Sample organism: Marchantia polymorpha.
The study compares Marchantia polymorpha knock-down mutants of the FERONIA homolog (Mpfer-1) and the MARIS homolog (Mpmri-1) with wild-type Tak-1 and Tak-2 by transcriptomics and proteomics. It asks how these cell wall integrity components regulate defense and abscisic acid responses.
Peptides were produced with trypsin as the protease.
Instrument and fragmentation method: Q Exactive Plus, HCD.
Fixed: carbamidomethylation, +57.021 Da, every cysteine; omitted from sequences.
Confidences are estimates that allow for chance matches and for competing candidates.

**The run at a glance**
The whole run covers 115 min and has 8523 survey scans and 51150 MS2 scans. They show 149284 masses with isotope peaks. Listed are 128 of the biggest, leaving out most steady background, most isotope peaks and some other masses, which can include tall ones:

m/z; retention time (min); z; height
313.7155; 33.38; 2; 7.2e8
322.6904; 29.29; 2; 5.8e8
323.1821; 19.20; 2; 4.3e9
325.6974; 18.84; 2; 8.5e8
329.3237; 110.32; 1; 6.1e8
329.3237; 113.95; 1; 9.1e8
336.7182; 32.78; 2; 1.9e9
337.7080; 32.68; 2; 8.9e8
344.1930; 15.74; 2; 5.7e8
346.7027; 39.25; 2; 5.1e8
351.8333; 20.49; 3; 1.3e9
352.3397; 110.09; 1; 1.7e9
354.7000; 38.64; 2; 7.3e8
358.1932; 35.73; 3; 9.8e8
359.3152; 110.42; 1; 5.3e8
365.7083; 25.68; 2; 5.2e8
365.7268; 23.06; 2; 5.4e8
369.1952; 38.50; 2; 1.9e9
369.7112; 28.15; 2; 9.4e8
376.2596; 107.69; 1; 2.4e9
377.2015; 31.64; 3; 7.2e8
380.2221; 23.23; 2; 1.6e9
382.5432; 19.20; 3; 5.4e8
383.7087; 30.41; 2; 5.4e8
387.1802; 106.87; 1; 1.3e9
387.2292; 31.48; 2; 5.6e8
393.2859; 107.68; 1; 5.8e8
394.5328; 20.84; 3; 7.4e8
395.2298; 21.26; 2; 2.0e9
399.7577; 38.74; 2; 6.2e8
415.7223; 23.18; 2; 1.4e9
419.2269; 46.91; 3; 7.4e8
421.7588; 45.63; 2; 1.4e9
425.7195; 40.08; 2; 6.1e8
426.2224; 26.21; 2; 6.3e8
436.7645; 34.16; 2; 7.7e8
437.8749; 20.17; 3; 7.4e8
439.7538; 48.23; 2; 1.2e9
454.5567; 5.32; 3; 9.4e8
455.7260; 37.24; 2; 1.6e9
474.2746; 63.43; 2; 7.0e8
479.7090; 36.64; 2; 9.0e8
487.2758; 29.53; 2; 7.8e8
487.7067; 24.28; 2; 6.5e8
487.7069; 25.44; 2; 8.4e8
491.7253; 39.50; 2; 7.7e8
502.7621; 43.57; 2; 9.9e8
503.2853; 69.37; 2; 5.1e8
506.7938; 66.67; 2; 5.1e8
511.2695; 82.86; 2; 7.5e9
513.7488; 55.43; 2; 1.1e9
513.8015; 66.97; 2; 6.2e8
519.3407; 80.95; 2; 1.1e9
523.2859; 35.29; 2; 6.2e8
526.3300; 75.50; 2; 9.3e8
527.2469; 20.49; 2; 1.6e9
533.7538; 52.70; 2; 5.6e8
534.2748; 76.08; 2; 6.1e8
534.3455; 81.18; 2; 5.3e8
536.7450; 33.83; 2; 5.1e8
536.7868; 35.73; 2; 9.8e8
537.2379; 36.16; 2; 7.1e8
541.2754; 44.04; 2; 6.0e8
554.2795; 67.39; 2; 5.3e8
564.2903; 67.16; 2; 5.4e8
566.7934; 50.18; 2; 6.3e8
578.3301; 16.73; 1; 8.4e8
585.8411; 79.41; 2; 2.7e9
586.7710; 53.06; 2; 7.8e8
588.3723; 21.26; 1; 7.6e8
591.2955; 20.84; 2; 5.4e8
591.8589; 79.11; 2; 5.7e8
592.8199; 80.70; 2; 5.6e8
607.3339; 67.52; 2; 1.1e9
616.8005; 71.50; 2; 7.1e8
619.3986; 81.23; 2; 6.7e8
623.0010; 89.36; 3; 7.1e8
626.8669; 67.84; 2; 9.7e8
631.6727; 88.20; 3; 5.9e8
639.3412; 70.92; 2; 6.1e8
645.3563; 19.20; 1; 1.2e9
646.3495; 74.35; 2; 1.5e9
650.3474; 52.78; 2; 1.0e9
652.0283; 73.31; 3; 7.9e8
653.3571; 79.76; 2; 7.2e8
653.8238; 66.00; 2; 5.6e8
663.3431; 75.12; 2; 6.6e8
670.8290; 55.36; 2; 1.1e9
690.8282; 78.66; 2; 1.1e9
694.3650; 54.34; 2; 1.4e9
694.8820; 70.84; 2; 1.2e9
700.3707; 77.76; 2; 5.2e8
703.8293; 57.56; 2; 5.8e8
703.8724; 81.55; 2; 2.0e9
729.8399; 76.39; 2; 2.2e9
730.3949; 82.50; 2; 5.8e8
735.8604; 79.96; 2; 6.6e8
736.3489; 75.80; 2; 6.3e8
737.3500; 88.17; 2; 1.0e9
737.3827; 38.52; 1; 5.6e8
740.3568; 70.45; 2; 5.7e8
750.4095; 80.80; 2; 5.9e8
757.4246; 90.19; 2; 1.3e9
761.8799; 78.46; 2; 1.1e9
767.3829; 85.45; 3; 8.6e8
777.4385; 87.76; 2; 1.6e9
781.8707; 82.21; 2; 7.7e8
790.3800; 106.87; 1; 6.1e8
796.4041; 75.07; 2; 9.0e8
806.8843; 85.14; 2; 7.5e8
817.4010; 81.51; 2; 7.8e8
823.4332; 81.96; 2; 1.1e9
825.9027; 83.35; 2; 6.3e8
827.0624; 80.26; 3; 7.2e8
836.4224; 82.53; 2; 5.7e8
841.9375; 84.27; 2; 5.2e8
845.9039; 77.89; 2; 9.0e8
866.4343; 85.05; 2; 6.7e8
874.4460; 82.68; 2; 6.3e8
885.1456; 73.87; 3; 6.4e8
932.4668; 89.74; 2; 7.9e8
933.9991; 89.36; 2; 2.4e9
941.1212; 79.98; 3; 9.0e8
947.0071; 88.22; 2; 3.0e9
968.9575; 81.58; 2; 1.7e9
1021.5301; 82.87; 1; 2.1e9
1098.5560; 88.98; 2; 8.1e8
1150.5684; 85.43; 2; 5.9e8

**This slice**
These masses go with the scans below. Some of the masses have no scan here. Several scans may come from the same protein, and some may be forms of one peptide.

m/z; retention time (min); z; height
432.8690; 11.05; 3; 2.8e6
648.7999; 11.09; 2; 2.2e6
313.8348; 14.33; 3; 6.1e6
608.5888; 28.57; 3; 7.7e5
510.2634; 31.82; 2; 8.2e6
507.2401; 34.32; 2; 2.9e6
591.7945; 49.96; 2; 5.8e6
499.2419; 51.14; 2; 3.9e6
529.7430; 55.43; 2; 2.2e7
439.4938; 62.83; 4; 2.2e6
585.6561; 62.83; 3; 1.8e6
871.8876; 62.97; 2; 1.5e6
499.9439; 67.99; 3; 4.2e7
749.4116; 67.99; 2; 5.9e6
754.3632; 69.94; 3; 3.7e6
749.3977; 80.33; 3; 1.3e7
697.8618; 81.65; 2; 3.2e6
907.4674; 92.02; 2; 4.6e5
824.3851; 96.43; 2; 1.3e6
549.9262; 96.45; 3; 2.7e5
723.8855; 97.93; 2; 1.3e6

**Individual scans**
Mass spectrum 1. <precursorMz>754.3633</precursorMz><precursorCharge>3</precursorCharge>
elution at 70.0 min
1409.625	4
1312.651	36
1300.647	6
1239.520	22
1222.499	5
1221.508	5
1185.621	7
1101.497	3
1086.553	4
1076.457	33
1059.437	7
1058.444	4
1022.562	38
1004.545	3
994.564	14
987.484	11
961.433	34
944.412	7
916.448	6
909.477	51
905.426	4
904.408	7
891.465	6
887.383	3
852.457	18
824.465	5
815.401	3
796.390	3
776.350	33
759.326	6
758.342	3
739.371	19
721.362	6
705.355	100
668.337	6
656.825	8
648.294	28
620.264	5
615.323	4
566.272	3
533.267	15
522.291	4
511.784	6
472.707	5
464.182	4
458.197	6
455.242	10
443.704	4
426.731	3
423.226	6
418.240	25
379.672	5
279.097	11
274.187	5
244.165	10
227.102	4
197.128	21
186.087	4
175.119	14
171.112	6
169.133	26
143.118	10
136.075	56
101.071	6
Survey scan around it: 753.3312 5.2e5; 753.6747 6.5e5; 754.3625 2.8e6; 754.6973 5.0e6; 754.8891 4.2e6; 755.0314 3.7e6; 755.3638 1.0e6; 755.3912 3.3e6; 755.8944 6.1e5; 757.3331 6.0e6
Sequence: EDGRPIAIGIYDGQQDDGSVR, almost certain, 99%
Peak identities: [(175.119, "y1"), (274.187, "y2"), (418.240, "y4"), (533.267, "y5"), (648.294, "y6"), (776.350, "y7"), (904.408, "y8"), (961.433, "y9"), (1076.457, "y10"), (1239.520, "y11"), (620.264, "y11²⁺"), (1409.625, "y13"), (458.197, "b4"), (668.337, "b6"), (739.371, "b7"), (852.457, "b8"), (426.731, "b8²⁺"), (909.477, "b9"), (455.242, "b9²⁺"), (1022.562, "b10"), (511.784, "b10²⁺"), (1185.621, "b11"), (1300.647, "b12"), (758.342, "y7-H2O"), (759.326, "y7-NH3"), (379.672, "y7-H2O²⁺"), (887.383, "y8-NH3"), (443.704, "y8-H2O²⁺"), (944.412, "y9-NH3"), (472.707, "y9-NH3²⁺"), (1058.444, "y10-H2O"), (1059.437, "y10-NH3"), (1221.508, "y11-H2O"), (1222.499, "y11-NH3"), (721.362, "b7-H2O"), (891.465, "b9-H2O"), (1004.545, "b10-H2O"), (824.465, "a8"), (994.564, "a10"), (143.118, "int(IG-CO)"), (171.112, "int(IG)"), (186.087, "int(GQ)"), (279.097, "int(YD)"), (101.071, "imm(Q)"), (136.075, "imm(Y)")]
Further peaks fit a co-eluting peptide: VPPEVATAEGQWPK/2 at m/z 754.89, with b2 197.128, y2 244.165, b5 522.291, y5 615.323, y7 815.401, y8 916.448, y9 987.484, y10 1086.553, y12 1312.651

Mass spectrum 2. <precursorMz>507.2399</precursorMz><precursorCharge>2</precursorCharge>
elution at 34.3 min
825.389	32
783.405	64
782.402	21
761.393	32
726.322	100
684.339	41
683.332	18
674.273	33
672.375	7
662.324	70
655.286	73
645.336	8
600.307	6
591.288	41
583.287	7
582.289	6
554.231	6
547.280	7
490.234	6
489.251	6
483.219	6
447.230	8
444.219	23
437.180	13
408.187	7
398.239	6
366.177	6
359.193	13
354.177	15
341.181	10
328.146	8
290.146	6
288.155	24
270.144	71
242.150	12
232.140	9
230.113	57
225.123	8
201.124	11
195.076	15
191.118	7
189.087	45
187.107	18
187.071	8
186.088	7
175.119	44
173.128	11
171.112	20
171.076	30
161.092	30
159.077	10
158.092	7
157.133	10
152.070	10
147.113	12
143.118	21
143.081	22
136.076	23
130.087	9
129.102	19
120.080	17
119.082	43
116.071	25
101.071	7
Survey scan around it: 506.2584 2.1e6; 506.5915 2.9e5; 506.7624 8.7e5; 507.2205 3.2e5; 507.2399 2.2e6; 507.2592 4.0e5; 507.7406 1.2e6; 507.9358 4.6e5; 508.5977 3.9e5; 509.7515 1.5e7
Sequence: STVAFAM(+15.99)DR, almost certain, 99%
Peak identities: [(175.119, "y1"), (290.146, "y2"), (437.180, "y3"), (655.286, "y5"), (328.146, "y5²⁺"), (726.322, "y6"), (825.389, "y7"), (189.087, "b2"), (288.155, "b3"), (359.193, "b4"), (158.092, "y1-NH3"), (444.219, "y4-CH4SO"), (591.288, "y5-CH4SO"), (662.324, "y6-CH4SO"), (761.393, "y7-CH4SO"), (171.076, "b2-H2O"), (270.144, "b3-H2O"), (341.181, "b4-H2O"), (161.092, "a2"), (120.080, "imm(F)")]

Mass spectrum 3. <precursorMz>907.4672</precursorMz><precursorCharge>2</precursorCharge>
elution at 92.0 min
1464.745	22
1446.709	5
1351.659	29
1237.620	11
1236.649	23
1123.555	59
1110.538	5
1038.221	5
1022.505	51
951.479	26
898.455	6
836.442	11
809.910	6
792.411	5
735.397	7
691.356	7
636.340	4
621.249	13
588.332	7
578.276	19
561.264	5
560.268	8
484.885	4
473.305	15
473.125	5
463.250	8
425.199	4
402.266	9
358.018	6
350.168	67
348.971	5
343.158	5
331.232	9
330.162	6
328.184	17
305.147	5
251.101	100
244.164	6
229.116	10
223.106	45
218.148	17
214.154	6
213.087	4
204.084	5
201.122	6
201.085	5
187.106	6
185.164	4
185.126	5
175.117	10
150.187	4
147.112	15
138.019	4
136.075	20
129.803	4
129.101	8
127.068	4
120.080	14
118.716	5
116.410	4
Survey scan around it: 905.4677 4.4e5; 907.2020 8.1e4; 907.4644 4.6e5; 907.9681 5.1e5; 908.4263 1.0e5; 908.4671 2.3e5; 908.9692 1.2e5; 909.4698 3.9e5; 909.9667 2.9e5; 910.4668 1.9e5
Sequence: SYVLDLTADTFDAAIAK, almost certain, 99%
Peak identities: [(147.112, "y1"), (218.148, "y2"), (331.232, "y3"), (402.266, "y4"), (473.305, "y5"), (588.332, "y6"), (735.397, "y7"), (836.442, "y8"), (951.479, "y9"), (1022.505, "y10"), (1123.555, "y11"), (1236.649, "y12"), (1351.659, "y13"), (1464.745, "y14"), (251.101, "b2"), (350.168, "b3"), (463.250, "b4"), (578.276, "b5"), (691.356, "b6"), (792.411, "b7"), (129.101, "y1-H2O"), (201.122, "y2-NH3"), (560.268, "b5-H2O"), (223.106, "a2"), (898.455, "p-H2O²⁺"), (185.126, "int(AI)"), (229.116, "int(LD)"), (328.184, "int(VLD)"), (330.162, "int(DLT)"), (120.080, "imm(F)"), (136.075, "imm(Y)")]

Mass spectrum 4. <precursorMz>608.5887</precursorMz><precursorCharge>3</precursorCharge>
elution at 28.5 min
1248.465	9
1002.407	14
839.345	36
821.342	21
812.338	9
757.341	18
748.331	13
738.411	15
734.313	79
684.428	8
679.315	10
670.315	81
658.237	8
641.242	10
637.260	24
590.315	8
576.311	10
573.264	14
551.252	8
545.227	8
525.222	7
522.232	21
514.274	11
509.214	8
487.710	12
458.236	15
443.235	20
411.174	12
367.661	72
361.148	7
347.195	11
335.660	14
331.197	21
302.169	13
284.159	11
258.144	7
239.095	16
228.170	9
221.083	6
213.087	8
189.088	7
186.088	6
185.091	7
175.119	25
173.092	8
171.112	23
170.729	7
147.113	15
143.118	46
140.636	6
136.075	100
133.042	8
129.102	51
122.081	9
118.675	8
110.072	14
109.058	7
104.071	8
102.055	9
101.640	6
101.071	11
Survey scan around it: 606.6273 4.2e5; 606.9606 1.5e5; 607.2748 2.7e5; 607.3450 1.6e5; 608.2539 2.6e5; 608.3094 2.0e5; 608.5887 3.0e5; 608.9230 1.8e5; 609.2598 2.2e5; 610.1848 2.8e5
Sequence: AVNEHGACYSPDEM(+15.99)AR selected as M+1, almost certain, 99%
Peak identities: [(175.119, "y1"), (522.232, "y4"), (637.260, "y5"), (734.313, "y6"), (367.661, "y6²⁺"), (821.342, "y7"), (411.174, "y7²⁺"), (171.112, "b2"), (551.252, "b5"), (679.315, "b7"), (839.345, "b8"), (1002.407, "b9"), (545.227, "b10²⁺"), (458.236, "y4-CH4SO"), (573.264, "y5-CH4SO"), (670.315, "y6-CH4SO"), (335.660, "y6-CH4SO²⁺"), (757.341, "y7-CH4SO"), (143.118, "a2"), (185.091, "int(SP)"), (213.087, "int(PD)"), (102.055, "imm(E)"), (110.072, "imm(H)"), (133.042, "imm(C(cam))"), (136.075, "imm(Y)")]

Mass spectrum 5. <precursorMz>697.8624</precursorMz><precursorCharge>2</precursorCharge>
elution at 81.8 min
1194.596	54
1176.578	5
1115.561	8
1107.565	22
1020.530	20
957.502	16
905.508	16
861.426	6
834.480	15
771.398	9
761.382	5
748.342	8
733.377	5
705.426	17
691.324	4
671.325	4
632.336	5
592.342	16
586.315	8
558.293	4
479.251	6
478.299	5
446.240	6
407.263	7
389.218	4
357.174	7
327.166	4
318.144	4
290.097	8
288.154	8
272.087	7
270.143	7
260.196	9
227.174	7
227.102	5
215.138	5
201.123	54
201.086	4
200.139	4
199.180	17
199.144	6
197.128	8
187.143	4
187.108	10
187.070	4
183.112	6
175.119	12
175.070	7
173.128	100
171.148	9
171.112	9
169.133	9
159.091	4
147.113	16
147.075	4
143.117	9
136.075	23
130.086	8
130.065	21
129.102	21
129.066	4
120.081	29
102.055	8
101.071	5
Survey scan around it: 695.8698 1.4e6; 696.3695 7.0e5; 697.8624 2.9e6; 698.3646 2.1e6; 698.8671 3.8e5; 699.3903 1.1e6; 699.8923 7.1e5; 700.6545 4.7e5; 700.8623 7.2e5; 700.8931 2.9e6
Sequence: SLSSDAELNAFLK, almost certain, 99%
Peak identities: [(147.113, "y1"), (260.196, "y2"), (407.263, "y3"), (478.299, "y4"), (592.342, "y5"), (705.426, "y6"), (905.508, "y8"), (1020.530, "y9"), (1107.565, "y10"), (1194.596, "y11"), (201.123, "b2"), (288.154, "b3"), (129.102, "y1-H2O"), (130.086, "y1-NH3"), (1176.578, "y11-H2O"), (183.112, "b2-H2O"), (270.143, "b3-H2O"), (357.174, "b4-H2O"), (173.128, "a2"), (147.075, "int(SS-CO)"), (175.070, "int(SS)"), (187.070, "int(DA)"), (201.086, "int(AE)"), (272.087, "int(SSD-H2O)"), (290.097, "int(SSD)"), (446.240, "int(LNAF)"), (102.055, "imm(E)"), (120.081, "imm(F)")]

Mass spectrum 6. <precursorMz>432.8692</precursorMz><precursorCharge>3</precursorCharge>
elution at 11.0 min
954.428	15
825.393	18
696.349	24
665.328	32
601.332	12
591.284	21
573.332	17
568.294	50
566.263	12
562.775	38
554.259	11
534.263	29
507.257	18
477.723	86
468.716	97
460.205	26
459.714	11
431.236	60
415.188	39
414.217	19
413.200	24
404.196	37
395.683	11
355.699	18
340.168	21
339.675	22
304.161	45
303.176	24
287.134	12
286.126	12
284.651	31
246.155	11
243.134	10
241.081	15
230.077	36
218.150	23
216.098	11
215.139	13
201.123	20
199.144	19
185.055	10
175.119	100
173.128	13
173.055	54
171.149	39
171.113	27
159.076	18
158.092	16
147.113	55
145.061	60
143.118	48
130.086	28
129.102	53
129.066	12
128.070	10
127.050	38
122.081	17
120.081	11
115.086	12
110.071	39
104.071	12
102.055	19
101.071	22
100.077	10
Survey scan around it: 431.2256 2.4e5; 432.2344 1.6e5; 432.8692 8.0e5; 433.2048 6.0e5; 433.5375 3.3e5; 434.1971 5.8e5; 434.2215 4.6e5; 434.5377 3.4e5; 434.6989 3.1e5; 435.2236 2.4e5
Sequence: DGGLEEQHQQR, almost certain, 99%
Peak identities: [(175.119, "y1"), (303.176, "y2"), (431.236, "y3"), (568.294, "y4"), (284.651, "y4²⁺"), (696.349, "y5"), (825.393, "y6"), (413.200, "y6²⁺"), (954.428, "y7"), (477.723, "y7²⁺"), (534.263, "y8²⁺"), (562.775, "y9²⁺"), (591.284, "y10²⁺"), (173.055, "b2"), (230.077, "b3"), (158.092, "y1-NH3"), (340.168, "y5-NH3²⁺"), (404.196, "y6-H2O²⁺"), (468.716, "y7-H2O²⁺"), (554.259, "y9-NH3²⁺"), (145.061, "a2"), (143.118, "int(GL-CO)"), (171.113, "int(GL)"), (215.139, "int(LE-CO)"), (243.134, "int(LE)"), (101.071, "imm(Q)"), (102.055, "imm(E)"), (110.071, "imm(H)")]

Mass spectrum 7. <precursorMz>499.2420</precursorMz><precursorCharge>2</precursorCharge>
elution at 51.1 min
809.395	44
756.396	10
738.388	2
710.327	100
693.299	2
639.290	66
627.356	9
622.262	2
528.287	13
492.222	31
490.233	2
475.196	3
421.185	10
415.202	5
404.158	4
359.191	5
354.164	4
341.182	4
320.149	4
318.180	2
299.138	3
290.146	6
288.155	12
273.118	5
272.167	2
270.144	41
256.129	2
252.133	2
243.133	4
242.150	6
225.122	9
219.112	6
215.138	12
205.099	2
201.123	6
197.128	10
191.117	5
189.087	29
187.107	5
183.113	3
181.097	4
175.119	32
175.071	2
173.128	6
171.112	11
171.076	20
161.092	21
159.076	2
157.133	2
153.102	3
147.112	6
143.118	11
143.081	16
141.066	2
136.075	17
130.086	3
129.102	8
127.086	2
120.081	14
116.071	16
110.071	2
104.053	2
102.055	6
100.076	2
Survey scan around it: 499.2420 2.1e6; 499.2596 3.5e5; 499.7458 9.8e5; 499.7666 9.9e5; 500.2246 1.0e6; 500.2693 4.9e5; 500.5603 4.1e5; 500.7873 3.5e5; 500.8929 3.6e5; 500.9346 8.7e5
Relative to scan 2, the neutral mass is about 16.00 Da lighter. Shared peaks include scan 2's b2, b3, b4, y1 and y2. Shifted by that mass, divided by the ion's charge: that scan's y3 to 421.185, y5 to 639.290, y5²⁺ to 320.149, y6 to 710.327, y7 to 809.395.
Sequence: STVAFAMDR, almost certain, 99%
Peak identities: [(175.119, "y1"), (290.146, "y2"), (421.185, "y3"), (492.222, "y4"), (639.290, "y5"), (320.149, "y5²⁺"), (710.327, "y6"), (809.395, "y7"), (189.087, "b2"), (288.155, "b3"), (359.191, "b4"), (273.118, "y2-NH3"), (404.158, "y3-NH3"), (475.196, "y4-NH3"), (622.262, "y5-NH3"), (693.299, "y6-NH3"), (171.076, "b2-H2O"), (270.144, "b3-H2O"), (341.182, "b4-H2O"), (161.092, "a2"), (490.233, "p-H2O²⁺"), (143.118, "int(VA-CO)"), (171.112, "int(VA)"), (173.128, "int(TV-CO)"), (183.113, "int(TV-H2O)"), (191.117, "int(AF-CO)"), (201.123, "int(TV)"), (219.112, "int(AF)"), (318.180, "int(VAF)"), (104.053, "imm(M)"), (120.081, "imm(F)")]

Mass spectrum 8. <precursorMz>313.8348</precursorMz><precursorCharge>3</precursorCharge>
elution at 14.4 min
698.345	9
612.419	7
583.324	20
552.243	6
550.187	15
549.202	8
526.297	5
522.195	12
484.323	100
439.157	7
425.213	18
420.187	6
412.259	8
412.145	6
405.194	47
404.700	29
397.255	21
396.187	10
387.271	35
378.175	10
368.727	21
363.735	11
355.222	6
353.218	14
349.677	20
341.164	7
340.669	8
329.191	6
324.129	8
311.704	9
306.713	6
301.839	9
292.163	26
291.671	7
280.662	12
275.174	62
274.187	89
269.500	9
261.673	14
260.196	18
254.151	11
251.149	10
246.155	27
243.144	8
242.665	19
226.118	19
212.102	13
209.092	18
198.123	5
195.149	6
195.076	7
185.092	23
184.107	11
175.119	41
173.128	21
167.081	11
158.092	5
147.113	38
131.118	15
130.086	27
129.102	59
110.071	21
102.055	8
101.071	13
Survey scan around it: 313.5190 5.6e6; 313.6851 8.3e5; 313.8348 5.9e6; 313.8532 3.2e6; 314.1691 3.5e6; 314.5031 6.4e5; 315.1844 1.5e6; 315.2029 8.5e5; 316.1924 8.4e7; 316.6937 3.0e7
Sequence: (-17.03)-QTQDPVLR, about even, 40% or HLDGEIQK, less likely, 25%
More than one sequence is compatible with the scan.
Peak identities, taking the likeliest candidate: [(175.119, "y1"), (387.271, "y3"), (484.323, "y4"), (242.665, "y4²⁺"), (158.092, "y1-NH3"), (291.671, "y5-NH3²⁺"), (195.076, "b2-H2O"), (185.092, "a2"), (101.071, "imm(Q)")]

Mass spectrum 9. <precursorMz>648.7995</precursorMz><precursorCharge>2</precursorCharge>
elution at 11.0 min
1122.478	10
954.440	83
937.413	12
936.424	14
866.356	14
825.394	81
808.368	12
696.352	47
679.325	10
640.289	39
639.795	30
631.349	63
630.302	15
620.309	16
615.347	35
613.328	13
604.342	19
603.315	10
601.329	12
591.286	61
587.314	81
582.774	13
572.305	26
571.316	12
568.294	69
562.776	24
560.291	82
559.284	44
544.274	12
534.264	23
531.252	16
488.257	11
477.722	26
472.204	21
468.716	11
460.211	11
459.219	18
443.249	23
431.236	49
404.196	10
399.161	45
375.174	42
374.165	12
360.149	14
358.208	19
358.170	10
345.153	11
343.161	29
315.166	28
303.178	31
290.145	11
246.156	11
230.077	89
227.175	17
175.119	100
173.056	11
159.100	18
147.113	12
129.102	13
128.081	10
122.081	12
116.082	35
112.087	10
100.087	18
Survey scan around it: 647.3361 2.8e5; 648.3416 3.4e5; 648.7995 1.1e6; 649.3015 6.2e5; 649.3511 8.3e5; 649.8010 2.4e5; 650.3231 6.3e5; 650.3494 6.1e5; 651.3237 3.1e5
Same neutral mass as scan 6, in a different charge state and at about the same time. The peaks in common include that scan's y4, y5, y6, y7, y7²⁺, y8²⁺, y9²⁺ and y10²⁺.
Sequence: DGGLEEQHQQR, almost certain, 99%
Peak identities: [(175.119, "y1"), (303.178, "y2"), (431.236, "y3"), (568.294, "y4"), (696.352, "y5"), (825.394, "y6"), (954.440, "y7"), (477.722, "y7²⁺"), (534.264, "y8²⁺"), (562.776, "y9²⁺"), (591.286, "y10²⁺"), (173.056, "b2"), (230.077, "b3"), (343.161, "b4"), (472.204, "b5"), (866.356, "b8"), (1122.478, "b10"), (679.325, "y5-NH3"), (808.368, "y6-NH3"), (404.196, "y6-H2O²⁺"), (936.424, "y7-H2O"), (937.413, "y7-NH3"), (468.716, "y7-H2O²⁺"), (582.774, "y10-NH3²⁺"), (315.166, "a4"), (639.795, "p-H2O²⁺"), (640.289, "p-NH3²⁺"), (112.087, "imm(R-NH3)")]

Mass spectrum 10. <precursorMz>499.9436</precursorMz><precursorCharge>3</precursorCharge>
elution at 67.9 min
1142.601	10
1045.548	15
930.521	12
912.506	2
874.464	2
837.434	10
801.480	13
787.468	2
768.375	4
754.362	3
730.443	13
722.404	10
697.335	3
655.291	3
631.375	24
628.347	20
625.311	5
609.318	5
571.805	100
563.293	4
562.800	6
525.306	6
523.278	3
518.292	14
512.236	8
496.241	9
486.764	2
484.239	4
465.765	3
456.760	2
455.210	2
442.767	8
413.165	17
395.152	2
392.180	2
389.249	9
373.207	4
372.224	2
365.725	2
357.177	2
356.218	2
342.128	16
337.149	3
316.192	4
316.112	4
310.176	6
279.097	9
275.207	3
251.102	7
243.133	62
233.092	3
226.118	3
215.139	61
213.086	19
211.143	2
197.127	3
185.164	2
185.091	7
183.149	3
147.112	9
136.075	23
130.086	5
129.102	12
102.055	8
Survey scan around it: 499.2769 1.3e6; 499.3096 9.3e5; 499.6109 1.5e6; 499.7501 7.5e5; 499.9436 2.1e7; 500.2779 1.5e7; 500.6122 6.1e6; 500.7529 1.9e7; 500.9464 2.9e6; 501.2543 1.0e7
Sequence: LEIPDEAVIENKK, almost certain, 99%
Peak identities: [(147.112, "y1"), (275.207, "y2"), (389.249, "y3"), (518.292, "y4"), (631.375, "y5"), (316.192, "y5²⁺"), (730.443, "y6"), (365.725, "y6²⁺"), (801.480, "y7"), (930.521, "y8"), (465.765, "y8²⁺"), (1045.548, "y9"), (523.278, "y9²⁺"), (1142.601, "y10"), (571.805, "y10²⁺"), (628.347, "y11²⁺"), (243.133, "b2"), (356.218, "b3"), (697.335, "b6"), (768.375, "b7"), (129.102, "y1-H2O"), (130.086, "y1-NH3"), (372.224, "y3-NH3"), (912.506, "y8-H2O"), (456.760, "y8-H2O²⁺"), (562.800, "y10-H2O²⁺"), (563.293, "y10-NH3²⁺"), (215.139, "a2"), (183.149, "int(IP-CO)"), (185.091, "int(PD-CO)"), (211.143, "int(IP)"), (213.086, "int(PD)"), (316.112, "int(DEA)"), (342.128, "int(PDE)"), (357.177, "int(IEN)"), (413.165, "int(PDEA)"), (455.210, "int(EIPD)"), (512.236, "int(PDEAV)"), (102.055, "imm(E)")]
Further peaks fit a co-eluting peptide: YDLLGEYK/2 at m/z 500.75, with b2 279.097, y2 310.176, b3 392.180, y4 496.241, y5 609.318, y6 722.404, y7 837.434

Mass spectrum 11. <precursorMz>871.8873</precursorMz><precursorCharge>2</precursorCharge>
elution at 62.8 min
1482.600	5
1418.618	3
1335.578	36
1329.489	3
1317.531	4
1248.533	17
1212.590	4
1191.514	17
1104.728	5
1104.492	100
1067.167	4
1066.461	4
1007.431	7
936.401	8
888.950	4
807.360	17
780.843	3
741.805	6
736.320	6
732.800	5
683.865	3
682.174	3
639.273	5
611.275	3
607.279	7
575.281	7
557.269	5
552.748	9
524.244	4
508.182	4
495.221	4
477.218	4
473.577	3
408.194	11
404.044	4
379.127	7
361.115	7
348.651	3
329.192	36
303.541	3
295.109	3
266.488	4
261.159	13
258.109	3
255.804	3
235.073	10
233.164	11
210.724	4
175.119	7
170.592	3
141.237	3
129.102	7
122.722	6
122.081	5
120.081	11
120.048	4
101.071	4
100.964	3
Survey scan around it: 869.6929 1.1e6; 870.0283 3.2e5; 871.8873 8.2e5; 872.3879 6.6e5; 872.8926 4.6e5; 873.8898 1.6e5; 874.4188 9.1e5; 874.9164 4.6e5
Sequence: LFM(+15.99)SGSPAEAEYDGPR, almost certain, 99%
Peak identities: [(175.119, "y1"), (329.192, "y3"), (607.279, "y5"), (1104.492, "y10"), (552.748, "y10²⁺"), (1191.514, "y11"), (1248.533, "y12"), (1335.578, "y13"), (1482.600, "y14"), (741.805, "y14²⁺"), (261.159, "b2"), (408.194, "b3"), (495.221, "b4"), (639.273, "b6"), (736.320, "b7"), (807.360, "b8"), (936.401, "b9"), (1007.431, "b10"), (1317.531, "y13-H2O"), (732.800, "y14-H2O²⁺"), (477.218, "b4-H2O"), (575.281, "b6-CH4SO"), (233.164, "a2"), (611.275, "a6"), (235.073, "int(M(+15.99)S)"), (295.109, "int(FM(+15.99))"), (379.127, "int(M(+15.99)SGS)"), (120.081, "imm(F)")]

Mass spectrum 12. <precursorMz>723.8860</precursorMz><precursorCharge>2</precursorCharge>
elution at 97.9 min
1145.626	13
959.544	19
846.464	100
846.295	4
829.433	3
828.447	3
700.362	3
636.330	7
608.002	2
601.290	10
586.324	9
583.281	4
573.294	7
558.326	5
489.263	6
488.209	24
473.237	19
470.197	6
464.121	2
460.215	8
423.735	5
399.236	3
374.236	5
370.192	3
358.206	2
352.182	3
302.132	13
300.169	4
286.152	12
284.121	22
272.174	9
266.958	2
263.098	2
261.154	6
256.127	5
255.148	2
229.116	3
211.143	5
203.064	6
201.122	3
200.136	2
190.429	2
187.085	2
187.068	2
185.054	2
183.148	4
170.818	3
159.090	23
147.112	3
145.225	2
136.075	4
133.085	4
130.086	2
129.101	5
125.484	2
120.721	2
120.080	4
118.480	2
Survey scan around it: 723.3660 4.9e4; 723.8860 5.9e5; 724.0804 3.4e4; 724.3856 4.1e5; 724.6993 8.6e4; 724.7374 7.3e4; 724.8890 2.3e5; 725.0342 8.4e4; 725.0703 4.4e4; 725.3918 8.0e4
Sequence: N(+0.98)SVWIPIFDINK, almost certain, 99%
Peak identities: [(147.112, "y1"), (261.154, "y2"), (374.236, "y3"), (489.263, "y4"), (636.330, "y5"), (846.464, "y7"), (423.735, "y7²⁺"), (959.544, "y8"), (1145.626, "y9"), (203.064, "b2"), (302.132, "b3"), (488.209, "b4"), (601.290, "b5"), (129.101, "y1-H2O"), (130.086, "y1-NH3"), (828.447, "y7-H2O"), (829.433, "y7-NH3"), (185.054, "b2-H2O"), (284.121, "b3-H2O"), (470.197, "b4-H2O"), (583.281, "b5-H2O"), (460.215, "a4"), (573.294, "a5"), (183.148, "int(IP-CO)"), (201.122, "int(DI-CO)"), (211.143, "int(IP)"), (229.116, "int(DI)"), (263.098, "int(FD)"), (272.174, "int(WI-CO)"), (286.152, "int(VW)"), (300.169, "int(WI)"), (358.206, "int(PIF)"), (399.236, "int(VWI)"), (473.237, "int(PIFD)"), (700.362, "int(PIFDIN)"), (120.080, "imm(F)"), (159.090, "imm(W)")]

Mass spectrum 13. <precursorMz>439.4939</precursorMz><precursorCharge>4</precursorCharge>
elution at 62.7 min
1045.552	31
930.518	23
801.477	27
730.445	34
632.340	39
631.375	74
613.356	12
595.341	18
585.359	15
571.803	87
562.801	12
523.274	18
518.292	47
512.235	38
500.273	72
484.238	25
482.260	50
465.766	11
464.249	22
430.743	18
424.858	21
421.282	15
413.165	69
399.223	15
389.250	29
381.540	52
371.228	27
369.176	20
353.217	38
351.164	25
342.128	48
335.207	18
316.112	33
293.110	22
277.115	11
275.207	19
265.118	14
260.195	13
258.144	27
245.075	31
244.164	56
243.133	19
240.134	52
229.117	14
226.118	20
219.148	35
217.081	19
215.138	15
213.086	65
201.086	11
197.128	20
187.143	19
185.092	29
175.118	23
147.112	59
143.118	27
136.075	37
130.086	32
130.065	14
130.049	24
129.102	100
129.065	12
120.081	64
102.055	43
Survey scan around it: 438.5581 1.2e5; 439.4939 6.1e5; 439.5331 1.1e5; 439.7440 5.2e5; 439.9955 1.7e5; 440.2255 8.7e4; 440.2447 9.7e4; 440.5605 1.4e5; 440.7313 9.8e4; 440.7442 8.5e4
Compared with scan 10, this peptide measures about 257.14 Da heavier. The peaks in common include that scan's y5, y6, y7, y8, y8²⁺, y9, y9²⁺ and y10²⁺. Shifted by that mass: scan 10's b2 to 500.273 (b4 here), b3 to 613.356 (b5 here).
Sequence: EKLEIPDEAVIENKK, almost certain, 99%
Peak identities: [(147.112, "y1"), (275.207, "y2"), (389.250, "y3"), (518.292, "y4"), (631.375, "y5"), (730.445, "y6"), (801.477, "y7"), (930.518, "y8"), (465.766, "y8²⁺"), (1045.552, "y9"), (523.274, "y9²⁺"), (571.803, "y10²⁺"), (381.540, "y10³⁺"), (258.144, "b2"), (371.228, "b3"), (500.273, "b4"), (613.356, "b5"), (129.102, "y1-H2O"), (130.086, "y1-NH3"), (240.134, "b2-H2O"), (353.217, "b3-H2O"), (482.260, "b4-H2O"), (595.341, "b5-H2O"), (102.055, "a1"), (585.359, "a5"), (185.092, "int(PD-CO)"), (201.086, "int(EA)"), (213.086, "int(PD)"), (215.138, "int(LE-CO)"), (217.081, "int(DE-CO)"), (243.133, "int(LE)"), (245.075, "int(DE)"), (316.112, "int(DEA)"), (342.128, "int(PDE)"), (413.165, "int(PDEA)"), (512.235, "int(PDEAV)")]

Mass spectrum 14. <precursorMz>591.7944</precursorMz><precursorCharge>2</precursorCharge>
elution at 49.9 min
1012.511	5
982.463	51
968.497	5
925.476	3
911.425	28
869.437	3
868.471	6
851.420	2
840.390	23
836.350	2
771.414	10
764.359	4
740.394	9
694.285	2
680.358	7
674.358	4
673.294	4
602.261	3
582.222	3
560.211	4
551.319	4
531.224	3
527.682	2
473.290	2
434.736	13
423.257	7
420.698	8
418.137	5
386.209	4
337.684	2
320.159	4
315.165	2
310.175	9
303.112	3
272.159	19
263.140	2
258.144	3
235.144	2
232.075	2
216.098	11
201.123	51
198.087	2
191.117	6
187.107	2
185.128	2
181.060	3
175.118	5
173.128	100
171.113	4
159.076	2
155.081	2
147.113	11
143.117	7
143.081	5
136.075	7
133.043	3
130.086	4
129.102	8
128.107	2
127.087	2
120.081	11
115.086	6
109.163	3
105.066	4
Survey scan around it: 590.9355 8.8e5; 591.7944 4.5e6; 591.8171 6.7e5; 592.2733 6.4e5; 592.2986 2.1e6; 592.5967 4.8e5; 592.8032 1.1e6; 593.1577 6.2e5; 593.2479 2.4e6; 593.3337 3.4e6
Sequence: SLAACEQLYK, almost certain, 99%
Peak identities: [(147.113, "y1"), (310.175, "y2"), (423.257, "y3"), (551.319, "y4"), (680.358, "y5"), (840.390, "y6"), (420.698, "y6²⁺"), (911.425, "y7"), (982.463, "y8"), (201.123, "b2"), (272.159, "b3"), (129.102, "y1-H2O"), (130.086, "y1-NH3"), (173.128, "a2"), (115.086, "int(AA-CO)"), (143.081, "int(AA)"), (185.128, "int(LA)"), (232.075, "int(AC)"), (303.112, "int(AAC)"), (418.137, "int(CEQ)"), (531.224, "int(CEQL)"), (133.043, "imm(C(cam))"), (136.075, "imm(Y)")]

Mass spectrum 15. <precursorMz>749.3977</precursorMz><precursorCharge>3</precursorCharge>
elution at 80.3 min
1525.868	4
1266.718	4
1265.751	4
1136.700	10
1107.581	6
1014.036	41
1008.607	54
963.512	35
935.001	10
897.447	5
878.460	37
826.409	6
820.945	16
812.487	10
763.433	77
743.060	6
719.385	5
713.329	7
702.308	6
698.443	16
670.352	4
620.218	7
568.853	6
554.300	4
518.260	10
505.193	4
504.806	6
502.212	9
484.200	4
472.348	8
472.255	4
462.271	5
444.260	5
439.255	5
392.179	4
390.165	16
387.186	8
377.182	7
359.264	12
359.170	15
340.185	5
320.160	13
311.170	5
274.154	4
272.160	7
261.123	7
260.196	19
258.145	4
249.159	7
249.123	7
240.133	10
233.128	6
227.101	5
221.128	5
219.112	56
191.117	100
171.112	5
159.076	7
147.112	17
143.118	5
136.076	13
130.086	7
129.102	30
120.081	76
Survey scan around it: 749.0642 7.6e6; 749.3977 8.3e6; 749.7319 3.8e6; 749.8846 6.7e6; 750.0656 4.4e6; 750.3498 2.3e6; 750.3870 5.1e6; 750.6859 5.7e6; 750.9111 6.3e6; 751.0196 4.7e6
Sequence: AFTGIDDPYEKPVNPEIVIK selected as M+1, almost certain, 99%
Peak identities: [(147.112, "y1"), (260.196, "y2"), (359.264, "y3"), (472.348, "y4"), (698.443, "y6"), (812.487, "y7"), (1008.607, "y9"), (504.806, "y9²⁺"), (1136.700, "y10"), (568.853, "y10²⁺"), (1265.751, "y11"), (1525.868, "y13"), (763.433, "y13²⁺"), (820.945, "y14²⁺"), (878.460, "y15²⁺"), (935.001, "y16²⁺"), (963.512, "y17²⁺"), (1014.036, "y18²⁺"), (219.112, "b2"), (320.160, "b3"), (377.182, "b4"), (129.102, "y1-H2O"), (130.086, "y1-NH3"), (359.170, "b4-H2O"), (472.255, "b5-H2O"), (702.308, "b7-H2O"), (191.117, "a2"), (743.060, "p-H2O³⁺"), (143.118, "int(GI-CO)"), (159.076, "int(TG)"), (171.112, "int(GI)"), (221.128, "int(FT-CO)"), (227.101, "int(PE)"), (233.128, "int(PY-CO)"), (240.133, "int(EK-H2O)"), (249.123, "int(FT)"), (258.145, "int(EK)"), (261.123, "int(PY)"), (272.160, "int(TGI)"), (311.170, "int(PVN)"), (340.185, "int(PEI)"), (387.186, "int(TGID)"), (390.165, "int(PYE)"), (439.255, "int(PEIV)"), (505.193, "int(DPYE)"), (518.260, "int(PYEK)"), (120.081, "imm(F)"), (136.076, "imm(Y)")]

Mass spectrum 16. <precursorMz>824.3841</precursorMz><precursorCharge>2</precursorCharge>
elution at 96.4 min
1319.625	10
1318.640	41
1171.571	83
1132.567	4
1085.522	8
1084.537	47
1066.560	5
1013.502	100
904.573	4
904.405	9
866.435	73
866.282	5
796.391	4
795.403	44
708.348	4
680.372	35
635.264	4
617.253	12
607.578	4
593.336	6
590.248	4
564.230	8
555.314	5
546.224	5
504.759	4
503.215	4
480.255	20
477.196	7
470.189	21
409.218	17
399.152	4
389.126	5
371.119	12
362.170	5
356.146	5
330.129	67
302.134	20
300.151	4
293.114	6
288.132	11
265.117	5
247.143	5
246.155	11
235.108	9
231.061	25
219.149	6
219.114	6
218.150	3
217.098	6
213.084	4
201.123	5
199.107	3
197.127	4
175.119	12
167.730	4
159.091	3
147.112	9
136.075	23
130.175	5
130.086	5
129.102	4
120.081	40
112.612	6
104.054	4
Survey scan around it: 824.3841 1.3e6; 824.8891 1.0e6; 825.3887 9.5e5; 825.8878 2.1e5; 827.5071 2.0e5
Sequence: DDVFSAFADSLAYAR, almost certain, 99%
Peak identities: [(175.119, "y1"), (246.155, "y2"), (409.218, "y3"), (480.255, "y4"), (593.336, "y5"), (680.372, "y6"), (795.403, "y7"), (866.435, "y8"), (1013.502, "y9"), (1084.537, "y10"), (1171.571, "y11"), (1318.640, "y12"), (231.061, "b2"), (330.129, "b3"), (477.196, "b4"), (564.230, "b5"), (635.264, "b6"), (546.224, "b5-H2O"), (617.253, "b6-H2O"), (302.134, "a3"), (201.123, "int(SL)"), (217.098, "int(FS-H2O)"), (219.114, "int(AF)"), (219.149, "int(VF-CO)"), (235.108, "int(FS)"), (247.143, "int(VF)"), (362.170, "int(DVF)"), (120.081, "imm(F)"), (136.075, "imm(Y)")]

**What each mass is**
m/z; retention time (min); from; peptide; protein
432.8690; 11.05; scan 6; DGGLEEQHQQR; Thioredoxin domain-containing protein (A0AAF6BLS0)
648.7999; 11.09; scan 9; DGGLEEQHQQR; Thioredoxin domain-containing protein (A0AAF6BLS0)
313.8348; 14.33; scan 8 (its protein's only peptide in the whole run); (-17.03)-QTQDPVLR (only a guess); ABC transporter domain-containing protein (A0A176WDU5), if the peptide is right (rests on one peptide)
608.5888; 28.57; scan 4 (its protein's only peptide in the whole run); AVNEHGACYSPDEM(+15.99)AR selected as M+1; Adenylyl-sulfate kinase (A0A176W1S9) (rests on one peptide)
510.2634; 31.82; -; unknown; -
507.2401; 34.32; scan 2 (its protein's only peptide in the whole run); STVAFAM(+15.99)DR; Adenylyl-sulfate kinase (A0A176W1S9) (rests on one peptide)
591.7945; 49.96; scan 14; SLAACEQLYK; Rhodanese domain-containing protein (A0A176W8Y3)
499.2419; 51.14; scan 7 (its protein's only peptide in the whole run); STVAFAMDR; Adenylyl-sulfate kinase (A0A176W1S9) (rests on one peptide)
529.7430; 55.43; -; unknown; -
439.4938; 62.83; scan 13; EKLEIPDEAVIENKK; UTP--glucose-1-phosphate uridylyltransferase (A0A176VMI2)
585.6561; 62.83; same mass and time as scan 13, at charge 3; EKLEIPDEAVIENKK; UTP--glucose-1-phosphate uridylyltransferase (A0A176VMI2)
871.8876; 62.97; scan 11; LFM(+15.99)SGSPAEAEYDGPR; Thioredoxin domain-containing protein (A0AAF6BLS0)
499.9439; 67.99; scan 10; LEIPDEAVIENKK; UTP--glucose-1-phosphate uridylyltransferase (A0A176VMI2)
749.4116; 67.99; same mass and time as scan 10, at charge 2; LEIPDEAVIENKK; UTP--glucose-1-phosphate uridylyltransferase (A0A176VMI2)
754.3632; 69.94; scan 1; EDGRPIAIGIYDGQQDDGSVR; Thioredoxin domain-containing protein (A0AAF6BLS0)
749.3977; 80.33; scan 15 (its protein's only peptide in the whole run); AFTGIDDPYEKPVNPEIVIK selected as M+1; Adenylyl-sulfate kinase (A0A176W1S9) (rests on one peptide)
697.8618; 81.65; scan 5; SLSSDAELNAFLK; Thioredoxin domain-containing protein (A0AAF6BLS0)
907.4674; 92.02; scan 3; SYVLDLTADTFDAAIAK; Thioredoxin domain-containing protein (A0AAF6BLS0)
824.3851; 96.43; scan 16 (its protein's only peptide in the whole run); DDVFSAFADSLAYAR; Terpene synthase (A0AAF6B280) (rests on one peptide)
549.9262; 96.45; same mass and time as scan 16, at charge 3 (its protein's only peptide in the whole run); DDVFSAFADSLAYAR; Terpene synthase (A0AAF6B280) (rests on one peptide)
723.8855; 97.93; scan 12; N(+0.98)SVWIPIFDINK; Rhodanese domain-containing protein (A0A176W8Y3)

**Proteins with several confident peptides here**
- Scans 1, 3, 5, 6, 9 and 11: 5 peptides of Thioredoxin domain-containing protein (Mp_5g24280, A0AAF6BLS0). These scans cover residues 42-58, 122-137, 156-168, 269-289 and 420-430 of its 465 residues.
- Scans 2, 4, 7 and 15: 3 peptides of Adenylyl-sulfate kinase (AXG93_1774s1240, A0A176W1S9). These scans cover residues 26-34 and 142-177 of its 283 residues.
- Scans 10 and 13: 2 peptides of UTP--glucose-1-phosphate uridylyltransferase (AXG93_267s1180, A0A176VMI2). These scans cover residues 452-466 of its 476 residues.
- Scans 12 and 14: 2 peptides of Rhodanese domain-containing protein (AXG93_1433s1470, A0A176W8Y3). These scans cover residues 131-142 and 198-207 of its 299 residues.